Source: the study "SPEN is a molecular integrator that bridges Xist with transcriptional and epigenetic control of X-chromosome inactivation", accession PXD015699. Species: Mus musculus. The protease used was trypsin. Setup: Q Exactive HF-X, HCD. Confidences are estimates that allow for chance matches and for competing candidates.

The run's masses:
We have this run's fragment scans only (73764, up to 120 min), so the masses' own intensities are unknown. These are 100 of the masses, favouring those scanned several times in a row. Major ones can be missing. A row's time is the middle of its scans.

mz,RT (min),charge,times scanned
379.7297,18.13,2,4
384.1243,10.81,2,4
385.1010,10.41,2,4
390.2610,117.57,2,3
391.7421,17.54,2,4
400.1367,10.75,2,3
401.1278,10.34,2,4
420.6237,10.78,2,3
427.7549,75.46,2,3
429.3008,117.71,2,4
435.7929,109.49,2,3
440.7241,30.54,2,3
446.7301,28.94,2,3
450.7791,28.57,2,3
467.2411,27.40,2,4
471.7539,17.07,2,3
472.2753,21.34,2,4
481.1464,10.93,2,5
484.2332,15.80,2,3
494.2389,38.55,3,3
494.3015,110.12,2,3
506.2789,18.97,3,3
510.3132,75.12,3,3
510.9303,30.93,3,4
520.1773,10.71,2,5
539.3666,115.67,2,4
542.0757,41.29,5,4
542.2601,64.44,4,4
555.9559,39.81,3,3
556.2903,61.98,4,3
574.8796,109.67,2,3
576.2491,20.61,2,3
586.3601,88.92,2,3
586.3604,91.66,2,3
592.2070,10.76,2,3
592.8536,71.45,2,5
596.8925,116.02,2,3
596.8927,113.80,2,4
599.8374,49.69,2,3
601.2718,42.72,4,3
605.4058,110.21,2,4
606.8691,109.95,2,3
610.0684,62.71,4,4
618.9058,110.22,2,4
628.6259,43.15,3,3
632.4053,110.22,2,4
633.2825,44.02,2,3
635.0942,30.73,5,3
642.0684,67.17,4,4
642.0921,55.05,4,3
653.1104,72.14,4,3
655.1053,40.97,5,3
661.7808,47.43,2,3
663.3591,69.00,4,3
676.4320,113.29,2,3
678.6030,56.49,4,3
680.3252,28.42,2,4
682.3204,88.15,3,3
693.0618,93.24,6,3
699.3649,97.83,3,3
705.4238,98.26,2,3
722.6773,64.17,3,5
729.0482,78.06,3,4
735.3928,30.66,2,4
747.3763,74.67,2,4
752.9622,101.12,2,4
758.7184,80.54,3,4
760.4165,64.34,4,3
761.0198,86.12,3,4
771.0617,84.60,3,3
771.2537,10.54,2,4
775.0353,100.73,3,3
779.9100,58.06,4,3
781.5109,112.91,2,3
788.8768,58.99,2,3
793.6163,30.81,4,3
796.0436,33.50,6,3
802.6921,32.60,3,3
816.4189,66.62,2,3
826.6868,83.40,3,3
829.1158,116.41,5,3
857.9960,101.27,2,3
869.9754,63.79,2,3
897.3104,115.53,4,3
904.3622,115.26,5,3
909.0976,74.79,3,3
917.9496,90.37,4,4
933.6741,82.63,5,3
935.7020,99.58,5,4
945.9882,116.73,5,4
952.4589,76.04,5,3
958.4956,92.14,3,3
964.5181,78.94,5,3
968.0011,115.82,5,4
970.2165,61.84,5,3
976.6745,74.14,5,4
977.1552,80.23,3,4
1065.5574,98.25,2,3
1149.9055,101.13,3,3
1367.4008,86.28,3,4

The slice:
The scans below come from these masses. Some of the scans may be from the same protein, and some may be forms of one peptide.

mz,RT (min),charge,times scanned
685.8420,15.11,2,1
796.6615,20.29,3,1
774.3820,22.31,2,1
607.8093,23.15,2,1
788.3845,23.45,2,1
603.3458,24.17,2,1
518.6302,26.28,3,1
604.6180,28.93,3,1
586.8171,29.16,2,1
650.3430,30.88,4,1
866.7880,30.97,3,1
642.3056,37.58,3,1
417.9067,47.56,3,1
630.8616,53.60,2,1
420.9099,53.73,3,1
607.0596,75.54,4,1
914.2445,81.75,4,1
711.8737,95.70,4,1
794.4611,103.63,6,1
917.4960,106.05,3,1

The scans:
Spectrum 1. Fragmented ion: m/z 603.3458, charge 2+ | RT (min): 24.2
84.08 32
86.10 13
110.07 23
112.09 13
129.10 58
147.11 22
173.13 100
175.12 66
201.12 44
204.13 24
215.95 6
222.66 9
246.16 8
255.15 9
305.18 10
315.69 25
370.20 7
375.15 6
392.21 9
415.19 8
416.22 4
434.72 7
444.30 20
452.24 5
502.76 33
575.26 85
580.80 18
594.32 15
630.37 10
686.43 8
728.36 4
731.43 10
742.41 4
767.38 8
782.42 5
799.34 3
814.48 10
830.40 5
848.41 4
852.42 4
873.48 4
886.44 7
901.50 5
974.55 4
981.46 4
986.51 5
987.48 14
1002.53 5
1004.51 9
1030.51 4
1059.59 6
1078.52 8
Candidate: TRTTILQSTGK
ID confidence: highly likely
Explained peaks: 147.11 (y1) | 204.13 (y2) | 305.18 (y3) | 392.21 (y4) | 686.43 (b6) | 814.48 (b7) | 901.50 (b8) | 1059.59 (b10) | 129.10 (y1-H2O) | 84.08 (imm. K-NH3) | 86.10 (imm. L/I) | 112.09 (imm. R-NH3)

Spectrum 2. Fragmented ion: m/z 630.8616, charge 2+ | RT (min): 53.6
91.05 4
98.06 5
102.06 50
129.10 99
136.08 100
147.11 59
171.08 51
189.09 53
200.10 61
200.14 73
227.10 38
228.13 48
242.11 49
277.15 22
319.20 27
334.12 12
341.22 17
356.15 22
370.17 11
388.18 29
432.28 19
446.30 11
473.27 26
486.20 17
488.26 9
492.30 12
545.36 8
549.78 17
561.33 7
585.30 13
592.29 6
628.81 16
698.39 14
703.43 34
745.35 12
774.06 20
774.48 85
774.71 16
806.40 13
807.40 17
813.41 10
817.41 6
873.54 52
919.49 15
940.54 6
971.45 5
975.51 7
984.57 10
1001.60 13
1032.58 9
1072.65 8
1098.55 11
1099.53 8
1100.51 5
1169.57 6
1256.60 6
Candidate: STAQVAASLLATK
ID confidence: almost certain
Explained peaks: 147.11 (y1) | 319.20 (y3) | 432.28 (y4) | 545.36 (y5) | 703.43 (y7) | 873.54 (y9) | 1001.60 (y10) | 189.09 (b2) | 388.18 (b4) | 129.10 (y1-H2O) | 984.57 (y10-NH3) | 492.30 (y10-H2O^2) | 171.08 (b2-H2O) | 242.11 (b3-H2O)
Further peaks fit a co-eluting peptide: MKDLQEPEEYSAGDLDHDLSVK, charge 4, m/z 630.55; its peaks: 446.30 (y4) | 561.33 (y5) | 698.39 (y6) | 745.35 (b6) | 813.41 (y7) | 971.45 (b8) | 1098.55 (y10)

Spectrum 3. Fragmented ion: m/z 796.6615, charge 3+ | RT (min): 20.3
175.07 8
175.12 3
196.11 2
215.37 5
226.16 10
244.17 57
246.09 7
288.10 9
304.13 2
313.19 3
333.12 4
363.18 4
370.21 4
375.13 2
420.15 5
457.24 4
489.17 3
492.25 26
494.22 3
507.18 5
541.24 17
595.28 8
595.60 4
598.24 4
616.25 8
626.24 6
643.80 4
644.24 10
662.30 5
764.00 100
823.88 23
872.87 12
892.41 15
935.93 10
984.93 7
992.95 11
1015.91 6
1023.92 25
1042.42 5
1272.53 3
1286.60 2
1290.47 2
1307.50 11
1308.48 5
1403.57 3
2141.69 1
Candidate: SSMNSHMTQSTDNRQQSGS(ph)PK
ID confidence: almost certain
Explained peaks: 244.17 (y2) | 541.24 (y9^2) | 872.87 (y15^2) | 175.07 (b2) | 420.15 (b4) | 507.18 (b5) | 644.24 (b6) | 1307.50 (b12) | 226.16 (y2-H2O) | 313.19 (y3-H3PO4) | 370.21 (y4-H3PO4) | 457.24 (y5-H3PO4) | 492.25 (y9-H3PO4^2) | 1286.60 (y12-H3PO4) | 643.80 (y12-H3PO4^2) | 823.88 (y15-H3PO4^2) | 892.41 (y16-H3PO4^2) | 935.93 (y17-H3PO4^2) | 992.95 (y18-H3PO4^2) | 288.10 (b3-H2O) | 489.17 (b5-H2O) | 626.24 (b6-H2O) | 1290.47 (b12-NH3) | 1023.92 (b19-H3PO4^2) | 616.25 (a6) | 764.00 (prec-H3PO4^3) | 246.09 (int. MN) | 333.12 (int. SMN)

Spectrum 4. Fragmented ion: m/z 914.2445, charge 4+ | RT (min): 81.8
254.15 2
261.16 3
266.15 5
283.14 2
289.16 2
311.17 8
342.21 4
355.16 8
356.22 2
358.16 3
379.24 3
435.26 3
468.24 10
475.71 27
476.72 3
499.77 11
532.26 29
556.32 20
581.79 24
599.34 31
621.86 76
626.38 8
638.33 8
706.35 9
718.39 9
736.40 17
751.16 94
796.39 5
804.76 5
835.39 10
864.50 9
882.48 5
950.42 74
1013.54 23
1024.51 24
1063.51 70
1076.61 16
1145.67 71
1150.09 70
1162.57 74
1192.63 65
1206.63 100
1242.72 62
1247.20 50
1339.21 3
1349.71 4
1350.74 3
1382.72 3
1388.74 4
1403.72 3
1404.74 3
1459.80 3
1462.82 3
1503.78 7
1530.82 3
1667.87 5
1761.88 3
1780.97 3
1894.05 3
Candidate: YRGSEIEDLVLLDEEARPVNLPPALKHPQELL
ID confidence: almost certain
Explained peaks: 599.34 (y5) | 736.40 (y6) | 864.50 (y7) | 1145.67 (y10) | 1242.72 (y11) | 621.86 (y11^2) | 1667.87 (y30^2) | 706.35 (b6) | 835.39 (b7) | 950.42 (b8) | 475.71 (b8^2) | 1063.51 (b9) | 532.26 (b9^2) | 1162.57 (b10) | 581.79 (b10^2) | 638.33 (b11^2) | 1388.74 (b12) | 1503.78 (b13) | 1761.88 (b15) | 1150.09 (b20^2) | 1206.63 (b21^2) | 804.76 (b21^3) | 1339.21 (b24^2) | 1459.80 (b26^2) | 356.22 (y3-H2O) | 718.39 (y6-H2O) | 266.15 (int. PPA) | 311.17 (int. PVN) | 342.21 (int. LLD) | 355.16 (int. PQE) | 379.24 (int. LPPA) | 468.24 (int. PQEL)

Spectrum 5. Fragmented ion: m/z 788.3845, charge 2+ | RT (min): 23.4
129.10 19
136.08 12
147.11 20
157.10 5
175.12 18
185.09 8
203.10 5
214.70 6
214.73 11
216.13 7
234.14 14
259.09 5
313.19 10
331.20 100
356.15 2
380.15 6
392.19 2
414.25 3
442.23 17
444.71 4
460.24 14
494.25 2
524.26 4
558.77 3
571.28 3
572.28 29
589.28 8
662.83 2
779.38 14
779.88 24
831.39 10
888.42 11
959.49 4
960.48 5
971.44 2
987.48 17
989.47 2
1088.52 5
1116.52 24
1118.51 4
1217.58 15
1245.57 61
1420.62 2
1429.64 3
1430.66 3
Candidate: RGISSSNEGVEEPSK
ID confidence: almost certain
Explained peaks: 147.11 (y1) | 234.14 (y2) | 331.20 (y3) | 460.24 (y4) | 589.28 (y5) | 414.25 (b4) | 831.39 (b8) | 888.42 (b9) | 444.71 (b9^2) | 987.48 (b10) | 494.25 (b10^2) | 1116.52 (b11) | 558.77 (b11^2) | 1245.57 (b12) | 129.10 (y1-H2O) | 216.13 (y2-H2O) | 313.19 (y3-H2O) | 442.23 (y4-H2O) | 971.44 (y9-NH3) | 571.28 (b6-NH3) | 959.49 (a10) | 1217.58 (a12) | 779.38 (prec-H2O^2) | 779.88 (prec-NH3^2) | 157.10 (int. GV) | 185.09 (int. PS) | 259.09 (int. EE) | 356.15 (int. EEP)

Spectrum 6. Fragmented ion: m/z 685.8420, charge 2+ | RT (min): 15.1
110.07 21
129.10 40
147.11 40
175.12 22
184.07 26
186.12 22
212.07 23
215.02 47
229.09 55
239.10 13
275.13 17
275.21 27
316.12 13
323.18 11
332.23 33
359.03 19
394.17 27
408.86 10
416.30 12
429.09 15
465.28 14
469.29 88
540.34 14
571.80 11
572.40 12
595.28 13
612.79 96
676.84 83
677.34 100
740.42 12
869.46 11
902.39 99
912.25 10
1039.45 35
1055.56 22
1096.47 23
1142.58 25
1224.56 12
Candidate: NNSSVERDHGKK
ID confidence: almost certain
Explained peaks: 147.11 (y1) | 275.21 (y2) | 332.23 (y3) | 469.29 (y4) | 740.42 (y6) | 869.46 (y7) | 1055.56 (y9) | 1142.58 (y10) | 571.80 (y10^2) | 229.09 (b2) | 316.12 (b3) | 902.39 (b8) | 1039.45 (b9) | 1096.47 (b10) | 1224.56 (b11) | 612.79 (b11^2) | 129.10 (y1-H2O) | 212.07 (b2-NH3) | 676.84 (prec-H2O^2) | 677.34 (prec-NH3^2) | 186.12 (int. GK) | 323.18 (int. HGK) | 110.07 (imm. H)

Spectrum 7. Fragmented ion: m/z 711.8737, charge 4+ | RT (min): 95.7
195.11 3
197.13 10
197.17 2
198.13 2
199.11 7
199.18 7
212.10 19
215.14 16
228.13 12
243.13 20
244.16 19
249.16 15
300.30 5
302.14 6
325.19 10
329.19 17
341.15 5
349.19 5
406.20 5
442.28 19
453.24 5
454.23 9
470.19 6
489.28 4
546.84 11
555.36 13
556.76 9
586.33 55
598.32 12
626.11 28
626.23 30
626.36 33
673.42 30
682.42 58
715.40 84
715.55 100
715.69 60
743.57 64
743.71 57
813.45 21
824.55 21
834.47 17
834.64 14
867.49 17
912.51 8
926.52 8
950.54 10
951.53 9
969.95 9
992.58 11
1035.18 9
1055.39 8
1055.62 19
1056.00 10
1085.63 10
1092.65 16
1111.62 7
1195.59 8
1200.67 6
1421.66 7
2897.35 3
Candidate: unknown

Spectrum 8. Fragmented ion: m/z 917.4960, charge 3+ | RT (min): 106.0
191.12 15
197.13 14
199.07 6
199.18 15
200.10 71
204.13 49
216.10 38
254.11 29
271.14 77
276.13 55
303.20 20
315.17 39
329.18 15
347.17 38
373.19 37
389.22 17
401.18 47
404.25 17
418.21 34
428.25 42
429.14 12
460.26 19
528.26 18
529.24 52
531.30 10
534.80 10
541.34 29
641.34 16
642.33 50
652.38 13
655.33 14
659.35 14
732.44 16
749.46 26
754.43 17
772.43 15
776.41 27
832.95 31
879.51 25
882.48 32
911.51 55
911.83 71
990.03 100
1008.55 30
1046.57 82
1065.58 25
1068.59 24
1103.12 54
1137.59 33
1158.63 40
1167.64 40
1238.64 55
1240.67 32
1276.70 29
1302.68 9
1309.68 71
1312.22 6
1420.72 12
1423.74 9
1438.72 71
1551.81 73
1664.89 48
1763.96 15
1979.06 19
Candidate: QAAFQLISQVILEATEEFRATTVGK
ID confidence: almost certain
Explained peaks: 204.13 (y2) | 303.20 (y3) | 404.25 (y4) | 732.44 (y7) | 879.51 (y8) | 1008.55 (y9) | 1137.59 (y10) | 1238.64 (y11) | 1309.68 (y12) | 1438.72 (y13) | 1551.81 (y14) | 776.41 (y14^2) | 1664.89 (y15) | 832.95 (y15^2) | 1763.96 (y16) | 882.48 (y16^2) | 1979.06 (y18) | 990.03 (y18^2) | 1046.57 (y19^2) | 1103.12 (y20^2) | 200.10 (b2) | 271.14 (b3) | 418.21 (b4) | 659.35 (b6) | 772.43 (b7) | 1302.68 (b24^2) | 1420.72 (y13-H2O) | 1158.63 (y21-NH3^2) | 254.11 (b3-NH3) | 401.18 (b4-NH3) | 528.26 (b5-H2O) | 529.24 (b5-NH3) | 641.34 (b6-H2O) | 642.33 (b6-NH3) | 754.43 (b7-H2O) | 1068.59 (b10-H2O) | 911.83 (prec-NH3^3) | 216.10 (int. SQ) | 276.13 (int. FQ) | 315.17 (int. SQV) | 329.18 (int. ISQ) | 347.17 (int. AFQ) | 389.22 (int. FQL) | 428.25 (int. ISQV) | 460.26 (int. AFQL)

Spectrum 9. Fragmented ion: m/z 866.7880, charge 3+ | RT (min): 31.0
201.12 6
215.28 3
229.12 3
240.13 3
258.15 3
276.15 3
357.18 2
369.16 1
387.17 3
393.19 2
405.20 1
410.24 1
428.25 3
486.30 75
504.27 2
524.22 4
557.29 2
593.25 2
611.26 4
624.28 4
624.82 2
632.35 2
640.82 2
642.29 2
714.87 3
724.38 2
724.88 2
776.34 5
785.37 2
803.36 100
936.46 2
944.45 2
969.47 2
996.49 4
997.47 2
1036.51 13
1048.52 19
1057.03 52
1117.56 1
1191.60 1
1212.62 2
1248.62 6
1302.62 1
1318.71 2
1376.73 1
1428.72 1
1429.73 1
Candidate: AREEGRAPEQRPAPNAAPVDPTLR
ID confidence: highly likely
Explained peaks: 486.30 (y4) | 1318.71 (y13) | 357.18 (b3) | 996.49 (b9) | 640.82 (b11^2) | 724.88 (b13^2) | 1057.03 (b20^2) | 1212.62 (b23^2) | 1048.52 (b20-NH3^2) | 240.13 (int. AAP)

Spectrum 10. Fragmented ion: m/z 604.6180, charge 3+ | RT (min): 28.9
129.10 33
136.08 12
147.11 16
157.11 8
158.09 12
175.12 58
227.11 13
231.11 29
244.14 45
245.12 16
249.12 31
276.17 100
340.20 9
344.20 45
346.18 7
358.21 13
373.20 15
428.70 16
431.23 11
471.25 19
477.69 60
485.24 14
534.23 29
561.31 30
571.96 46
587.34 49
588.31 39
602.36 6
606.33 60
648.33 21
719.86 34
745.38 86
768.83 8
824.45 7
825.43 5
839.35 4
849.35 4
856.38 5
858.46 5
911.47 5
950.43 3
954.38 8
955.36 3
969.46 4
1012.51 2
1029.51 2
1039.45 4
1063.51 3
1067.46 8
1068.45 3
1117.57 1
Candidate: RRSESS(ph)GNLPSVADTR
ID confidence: less likely
Competing matches: RRSES(ph)SGNLPSVADTR (less likely); RRS(ph)ESSGNLPSVADTR (less likely)
The fragments leave the site open.
Explained peaks, taking the likeliest candidate: 175.12 (y1) | 276.17 (y2) | 648.33 (y6) | 745.38 (y7) | 373.20 (y7^2) | 858.46 (y8) | 157.11 (b2^2) | 954.38 (b8) | 477.69 (b8^2) | 1067.46 (b9) | 534.23 (b9^2) | 768.83 (b14^2) | 158.09 (y1-NH3) | 1012.51 (y10-NH3) | 428.70 (b8-H3PO4^2) | 485.24 (b9-H3PO4^2) | 719.86 (b14-H3PO4^2) | 571.96 (prec-H3PO4^3) | 244.14 (int. RS)

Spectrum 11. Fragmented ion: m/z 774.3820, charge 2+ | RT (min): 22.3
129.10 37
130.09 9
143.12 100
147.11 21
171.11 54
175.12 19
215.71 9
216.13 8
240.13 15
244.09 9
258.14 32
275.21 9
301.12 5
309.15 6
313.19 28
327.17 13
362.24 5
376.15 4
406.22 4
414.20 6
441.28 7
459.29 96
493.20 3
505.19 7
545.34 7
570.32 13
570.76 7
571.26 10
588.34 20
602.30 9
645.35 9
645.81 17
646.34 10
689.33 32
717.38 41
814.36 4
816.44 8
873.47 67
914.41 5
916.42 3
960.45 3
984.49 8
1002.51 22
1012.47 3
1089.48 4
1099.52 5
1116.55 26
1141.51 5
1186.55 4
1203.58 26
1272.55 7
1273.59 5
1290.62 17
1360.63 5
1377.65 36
Candidate: GISSSNEGVEEPSKK
ID confidence: almost certain
Explained peaks: 147.11 (y1) | 275.21 (y2) | 362.24 (y3) | 459.29 (y4) | 588.34 (y5) | 717.38 (y6) | 816.44 (y7) | 873.47 (y8) | 1002.51 (y9) | 1116.55 (y10) | 1203.58 (y11) | 602.30 (y11^2) | 1290.62 (y12) | 645.81 (y12^2) | 1377.65 (y13) | 689.33 (y13^2) | 171.11 (b2) | 258.14 (b3) | 1089.48 (b11) | 129.10 (y1-H2O) | 130.09 (y1-NH3) | 441.28 (y4-H2O) | 570.32 (y5-H2O) | 1099.52 (y10-NH3) | 1186.55 (y11-NH3) | 1273.59 (y12-NH3) | 1360.63 (y13-NH3) | 240.13 (b3-H2O) | 327.17 (b4-H2O) | 414.20 (b5-H2O) | 814.36 (b9-NH3) | 143.12 (a2) | 216.13 (int. SK) | 244.09 (int. NE) | 301.12 (int. NEG) | 313.19 (int. PSK) | 376.15 (int. SSSN)

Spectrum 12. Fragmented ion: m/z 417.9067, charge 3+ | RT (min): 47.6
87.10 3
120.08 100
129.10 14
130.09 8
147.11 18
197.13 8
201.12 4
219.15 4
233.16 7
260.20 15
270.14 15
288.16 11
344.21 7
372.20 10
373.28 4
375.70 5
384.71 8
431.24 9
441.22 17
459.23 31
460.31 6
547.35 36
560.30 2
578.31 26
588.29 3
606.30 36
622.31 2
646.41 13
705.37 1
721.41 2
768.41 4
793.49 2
Candidate: RGSASFVSSLLK
ID confidence: almost certain
Explained peaks: 147.11 (y1) | 260.20 (y2) | 373.28 (y3) | 460.31 (y4) | 547.35 (y5) | 646.41 (y6) | 793.49 (y7) | 372.20 (b4) | 459.23 (b5) | 606.30 (b6) | 705.37 (b7) | 129.10 (y1-H2O) | 130.09 (y1-NH3) | 441.22 (b5-H2O) | 588.29 (b6-H2O) | 344.21 (a4) | 431.24 (a5) | 578.31 (a6) | 201.12 (int. SL) | 270.14 (int. SSL-H2O) | 288.16 (int. SSL) | 120.08 (imm. F)

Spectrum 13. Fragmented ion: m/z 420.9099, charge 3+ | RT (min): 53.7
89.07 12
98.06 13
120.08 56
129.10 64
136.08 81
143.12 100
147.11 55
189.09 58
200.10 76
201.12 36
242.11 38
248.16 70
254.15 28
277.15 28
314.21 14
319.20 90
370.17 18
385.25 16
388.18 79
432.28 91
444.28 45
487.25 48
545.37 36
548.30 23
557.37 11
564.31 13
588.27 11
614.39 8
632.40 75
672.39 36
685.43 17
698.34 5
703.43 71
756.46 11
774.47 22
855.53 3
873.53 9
Same neutral mass as scan 2, at another charge and at about the same time. The peaks in common include scan 2's b2, b4, y1, y3, y4, y5, y7 and y9.
Candidate: STAQVAASLLATK
ID confidence: almost certain
Explained peaks: 147.11 (y1) | 248.16 (y2) | 319.20 (y3) | 432.28 (y4) | 545.37 (y5) | 632.40 (y6) | 703.43 (y7) | 774.47 (y8) | 873.53 (y9) | 189.09 (b2) | 388.18 (b4) | 487.25 (b5) | 129.10 (y1-H2O) | 614.39 (y6-H2O) | 685.43 (y7-H2O) | 756.46 (y8-H2O) | 855.53 (y9-H2O) | 242.11 (b3-H2O) | 370.17 (b4-H2O) | 698.34 (b8-H2O) | 200.10 (int. AQ) | 201.12 (int. SL) | 314.21 (int. SLL) | 385.25 (int. ASLL)

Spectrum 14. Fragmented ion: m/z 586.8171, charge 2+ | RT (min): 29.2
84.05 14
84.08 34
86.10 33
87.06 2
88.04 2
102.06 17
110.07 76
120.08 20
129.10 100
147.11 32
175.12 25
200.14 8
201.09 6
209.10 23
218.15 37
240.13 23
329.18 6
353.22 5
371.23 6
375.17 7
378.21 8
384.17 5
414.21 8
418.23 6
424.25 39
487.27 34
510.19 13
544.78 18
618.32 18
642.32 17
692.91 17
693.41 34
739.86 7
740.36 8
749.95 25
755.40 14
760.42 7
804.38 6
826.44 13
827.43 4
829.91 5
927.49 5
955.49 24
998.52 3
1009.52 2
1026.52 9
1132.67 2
Candidate: RAADEVLAEAK
ID confidence: almost certain
Explained peaks: 147.11 (y1) | 218.15 (y2) | 418.23 (y4) | 414.21 (b4) | 642.32 (b6) | 755.40 (b7) | 378.21 (b7^2) | 826.44 (b8) | 955.49 (b9) | 1026.52 (b10) | 129.10 (y1-H2O) | 200.14 (y2-H2O) | 329.18 (y3-H2O) | 998.52 (y10-H2O) | 927.49 (a9) | 84.05 (imm. E-H2O) | 84.08 (imm. K-NH3) | 86.10 (imm. L/I) | 88.04 (imm. D) | 102.06 (imm. E)

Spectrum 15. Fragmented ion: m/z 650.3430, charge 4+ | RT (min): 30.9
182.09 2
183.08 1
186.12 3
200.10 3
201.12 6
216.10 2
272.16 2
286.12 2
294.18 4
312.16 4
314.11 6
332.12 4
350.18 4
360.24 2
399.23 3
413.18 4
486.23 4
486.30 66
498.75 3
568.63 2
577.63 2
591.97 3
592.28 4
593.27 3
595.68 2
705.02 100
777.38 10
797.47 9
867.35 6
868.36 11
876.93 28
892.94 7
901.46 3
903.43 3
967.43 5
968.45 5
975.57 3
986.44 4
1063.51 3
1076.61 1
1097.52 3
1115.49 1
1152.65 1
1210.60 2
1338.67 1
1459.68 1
Candidate: AREEGRAPEQRPAPNAAPVDPTLR
ID confidence: highly likely
Explained peaks: 486.30 (y4) | 399.23 (y7^2) | 486.23 (b4) | 350.18 (b6^2) | 498.75 (b9^2) | 577.63 (b16^3) | 901.46 (b17^2) | 705.02 (b20^3) | 186.12 (y3-H2O^2) | 892.94 (b17-NH3^2) | 312.16 (int. PVD)

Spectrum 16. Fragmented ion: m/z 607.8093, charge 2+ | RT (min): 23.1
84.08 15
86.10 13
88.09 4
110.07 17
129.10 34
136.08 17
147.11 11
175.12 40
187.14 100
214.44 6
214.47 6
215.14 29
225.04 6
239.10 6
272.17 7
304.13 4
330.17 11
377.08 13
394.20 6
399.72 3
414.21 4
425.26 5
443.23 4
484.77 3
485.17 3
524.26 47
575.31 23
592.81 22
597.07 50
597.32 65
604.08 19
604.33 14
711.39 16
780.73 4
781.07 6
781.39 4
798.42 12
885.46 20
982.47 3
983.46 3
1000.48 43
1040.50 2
Candidate: TLDSSGTQHLR
ID confidence: almost certain
Explained peaks: 175.12 (y1) | 425.26 (y3) | 711.39 (y6) | 798.42 (y7) | 399.72 (y7^2) | 885.46 (y8) | 443.23 (y8^2) | 1000.48 (y9) | 215.14 (b2) | 330.17 (b3) | 1040.50 (b10) | 781.39 (y7-NH3) | 982.47 (y9-H2O) | 983.46 (y9-NH3) | 187.14 (a2) | 86.10 (imm. L/I) | 110.07 (imm. H)

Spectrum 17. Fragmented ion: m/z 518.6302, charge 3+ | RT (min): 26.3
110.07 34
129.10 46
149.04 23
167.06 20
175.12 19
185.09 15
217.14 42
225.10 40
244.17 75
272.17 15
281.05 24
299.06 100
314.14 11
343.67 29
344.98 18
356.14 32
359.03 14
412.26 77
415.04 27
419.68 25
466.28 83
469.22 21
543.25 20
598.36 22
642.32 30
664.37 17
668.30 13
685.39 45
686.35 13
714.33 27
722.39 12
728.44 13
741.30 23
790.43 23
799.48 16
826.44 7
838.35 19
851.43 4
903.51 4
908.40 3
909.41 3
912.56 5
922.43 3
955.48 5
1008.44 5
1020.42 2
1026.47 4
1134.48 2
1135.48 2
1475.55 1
Against scan 14, the neutral mass is about 381.25 Da heavier. Shared peaks include that scan's b6, b8 and b9. Moved by the same mass: scan 14's y4 to 799.48 (y7 here).
Candidate: RAADEVLAEAKKPR
ID confidence: highly likely
Explained peaks: 175.12 (y1) | 272.17 (y2) | 728.44 (y6) | 799.48 (y7) | 912.56 (y8) | 543.25 (b5) | 642.32 (b6) | 826.44 (b8) | 955.48 (b9)
Further peaks fit a co-eluting peptide: SQHTVDTTSSVPAPK, charge 3, m/z 518.93; its peaks: 244.17 (y2) | 412.26 (y4) | 598.36 (y6) | 668.30 (b6) | 685.39 (y7)

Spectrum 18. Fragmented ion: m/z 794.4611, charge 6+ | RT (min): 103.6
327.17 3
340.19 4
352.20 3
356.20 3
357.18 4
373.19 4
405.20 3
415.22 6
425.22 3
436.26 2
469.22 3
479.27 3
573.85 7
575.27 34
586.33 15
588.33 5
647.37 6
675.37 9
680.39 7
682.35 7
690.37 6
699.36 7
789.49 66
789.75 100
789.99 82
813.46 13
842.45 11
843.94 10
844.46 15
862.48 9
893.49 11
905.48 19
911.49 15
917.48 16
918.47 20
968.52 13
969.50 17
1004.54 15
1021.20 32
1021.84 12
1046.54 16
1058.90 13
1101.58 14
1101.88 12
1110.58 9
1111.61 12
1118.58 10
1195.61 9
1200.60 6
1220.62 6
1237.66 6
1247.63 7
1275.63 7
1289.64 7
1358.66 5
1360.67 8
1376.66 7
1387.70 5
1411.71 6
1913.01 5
Candidate: unassigned

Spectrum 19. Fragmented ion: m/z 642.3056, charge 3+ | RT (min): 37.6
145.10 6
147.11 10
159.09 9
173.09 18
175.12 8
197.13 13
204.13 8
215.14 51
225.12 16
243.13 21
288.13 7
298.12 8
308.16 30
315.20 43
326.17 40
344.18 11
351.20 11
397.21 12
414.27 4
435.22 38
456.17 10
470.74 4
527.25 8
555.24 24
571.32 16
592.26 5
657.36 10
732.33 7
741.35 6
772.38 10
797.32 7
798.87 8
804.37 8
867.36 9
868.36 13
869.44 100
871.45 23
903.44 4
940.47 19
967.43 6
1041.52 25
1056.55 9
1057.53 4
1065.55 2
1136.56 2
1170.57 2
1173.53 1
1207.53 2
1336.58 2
Candidate: AEKDSERDELYAQWGK
ID confidence: highly likely
Explained peaks: 147.11 (y1) | 204.13 (y2) | 741.35 (y12^2) | 798.87 (y13^2) | 1173.53 (b10) | 173.09 (a2) | 159.09 (imm. W)
Further peaks fit a co-eluting peptide: ELTAPDENVPAK, charge 2, m/z 642.33; its peaks: 243.13 (b2) | 315.20 (y3) | 344.18 (b3) | 414.27 (y4) | 657.36 (y6) | 772.38 (y7) | 869.44 (y8) | 940.47 (y9) | 1041.52 (y10)

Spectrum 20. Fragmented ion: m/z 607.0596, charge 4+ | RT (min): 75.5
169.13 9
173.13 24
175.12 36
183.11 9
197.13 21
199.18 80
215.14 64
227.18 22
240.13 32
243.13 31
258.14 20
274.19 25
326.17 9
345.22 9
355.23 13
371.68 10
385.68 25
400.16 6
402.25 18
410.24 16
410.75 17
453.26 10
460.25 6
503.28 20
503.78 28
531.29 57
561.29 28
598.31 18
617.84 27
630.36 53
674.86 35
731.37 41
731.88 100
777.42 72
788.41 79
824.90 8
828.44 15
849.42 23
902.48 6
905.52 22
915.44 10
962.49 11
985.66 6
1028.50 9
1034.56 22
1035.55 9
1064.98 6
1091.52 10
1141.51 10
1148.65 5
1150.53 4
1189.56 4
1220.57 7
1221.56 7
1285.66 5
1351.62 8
Candidate: (ac)-AEKFDHLEEHLEKFVENIR
ID confidence: almost certain
Explained peaks: 175.12 (y1) | 402.25 (y3) | 531.29 (y4) | 630.36 (y5) | 777.42 (y6) | 905.52 (y7) | 453.26 (y7^2) | 1034.56 (y8) | 828.44 (y13^2) | 598.31 (y14^3) | 385.68 (b6^2) | 1141.51 (b9) | 824.90 (b13^2) | 400.16 (int. FDH)

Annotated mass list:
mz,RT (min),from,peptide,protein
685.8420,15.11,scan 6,NNSSVERDHGKK,Cdkn2aip
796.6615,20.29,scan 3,SSMNSHMTQSTDNRQQSGS(ph)PK,Cdkn2aip
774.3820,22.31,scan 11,GISSSNEGVEEPSKK,Cdkn2aip
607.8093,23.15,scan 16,TLDSSGTQHLR,Bud13
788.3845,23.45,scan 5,RGISSSNEGVEEPSK,Cdkn2aip
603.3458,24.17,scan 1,TRTTILQSTGK,Cdc73
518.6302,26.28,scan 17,RAADEVLAEAKKPR,Cdc73
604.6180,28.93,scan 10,RRSESS(ph)GNLPSVADTR (site uncertain),Akap1
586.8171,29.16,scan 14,RAADEVLAEAK,Cdc73
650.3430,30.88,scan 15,AREEGRAPEQRPAPNAAPVDPTLR,Cdc73
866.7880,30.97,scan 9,AREEGRAPEQRPAPNAAPVDPTLR,Cdc73
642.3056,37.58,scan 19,AEKDSERDELYAQWGK,Bud13
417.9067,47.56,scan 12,RGSASFVSSLLK,Cdkn2aip
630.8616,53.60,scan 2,STAQVAASLLATK,Cdkn2aip
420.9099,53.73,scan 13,STAQVAASLLATK,Cdkn2aip
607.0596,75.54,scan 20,(ac)-AEKFDHLEEHLEKFVENIR,Med10
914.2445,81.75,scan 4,YRGSEIEDLVLLDEEARPVNLPPALKHPQELL,Cdkn2aip
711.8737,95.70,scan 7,unknown,-
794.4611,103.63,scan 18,unknown,-
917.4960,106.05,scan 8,QAAFQLISQVILEATEEFRATTVGK,Akap1

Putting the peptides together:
- Scans 1, 9, 14, 15 and 17: 4 peptides of Parafibromin (Cdc73, Q8JZM7). These scans cover residues 126-139, 233-243 and 258-281 of its 531 residues.
- Scans 2, 3, 4, 5, 6, 11, 12 and 13: 7 peptides of CDKN2A-interacting protein (Cdkn2aip, Q8BI72). These scans cover residues 121-136, 143-154, 232-264, 355-367 and 532-563 of its 563 residues.
- Scans 8 and 10: 2 peptides of A-kinase anchor protein 1, mitochondrial (Akap1, O08715). These scans cover residues 99-114 and 308-332 of its 857 residues.
- Scans 16 and 19: 2 peptides of BUD13 homolog (Bud13, Q8R149). These scans cover residues 281-291 and 502-517 of its 637 residues.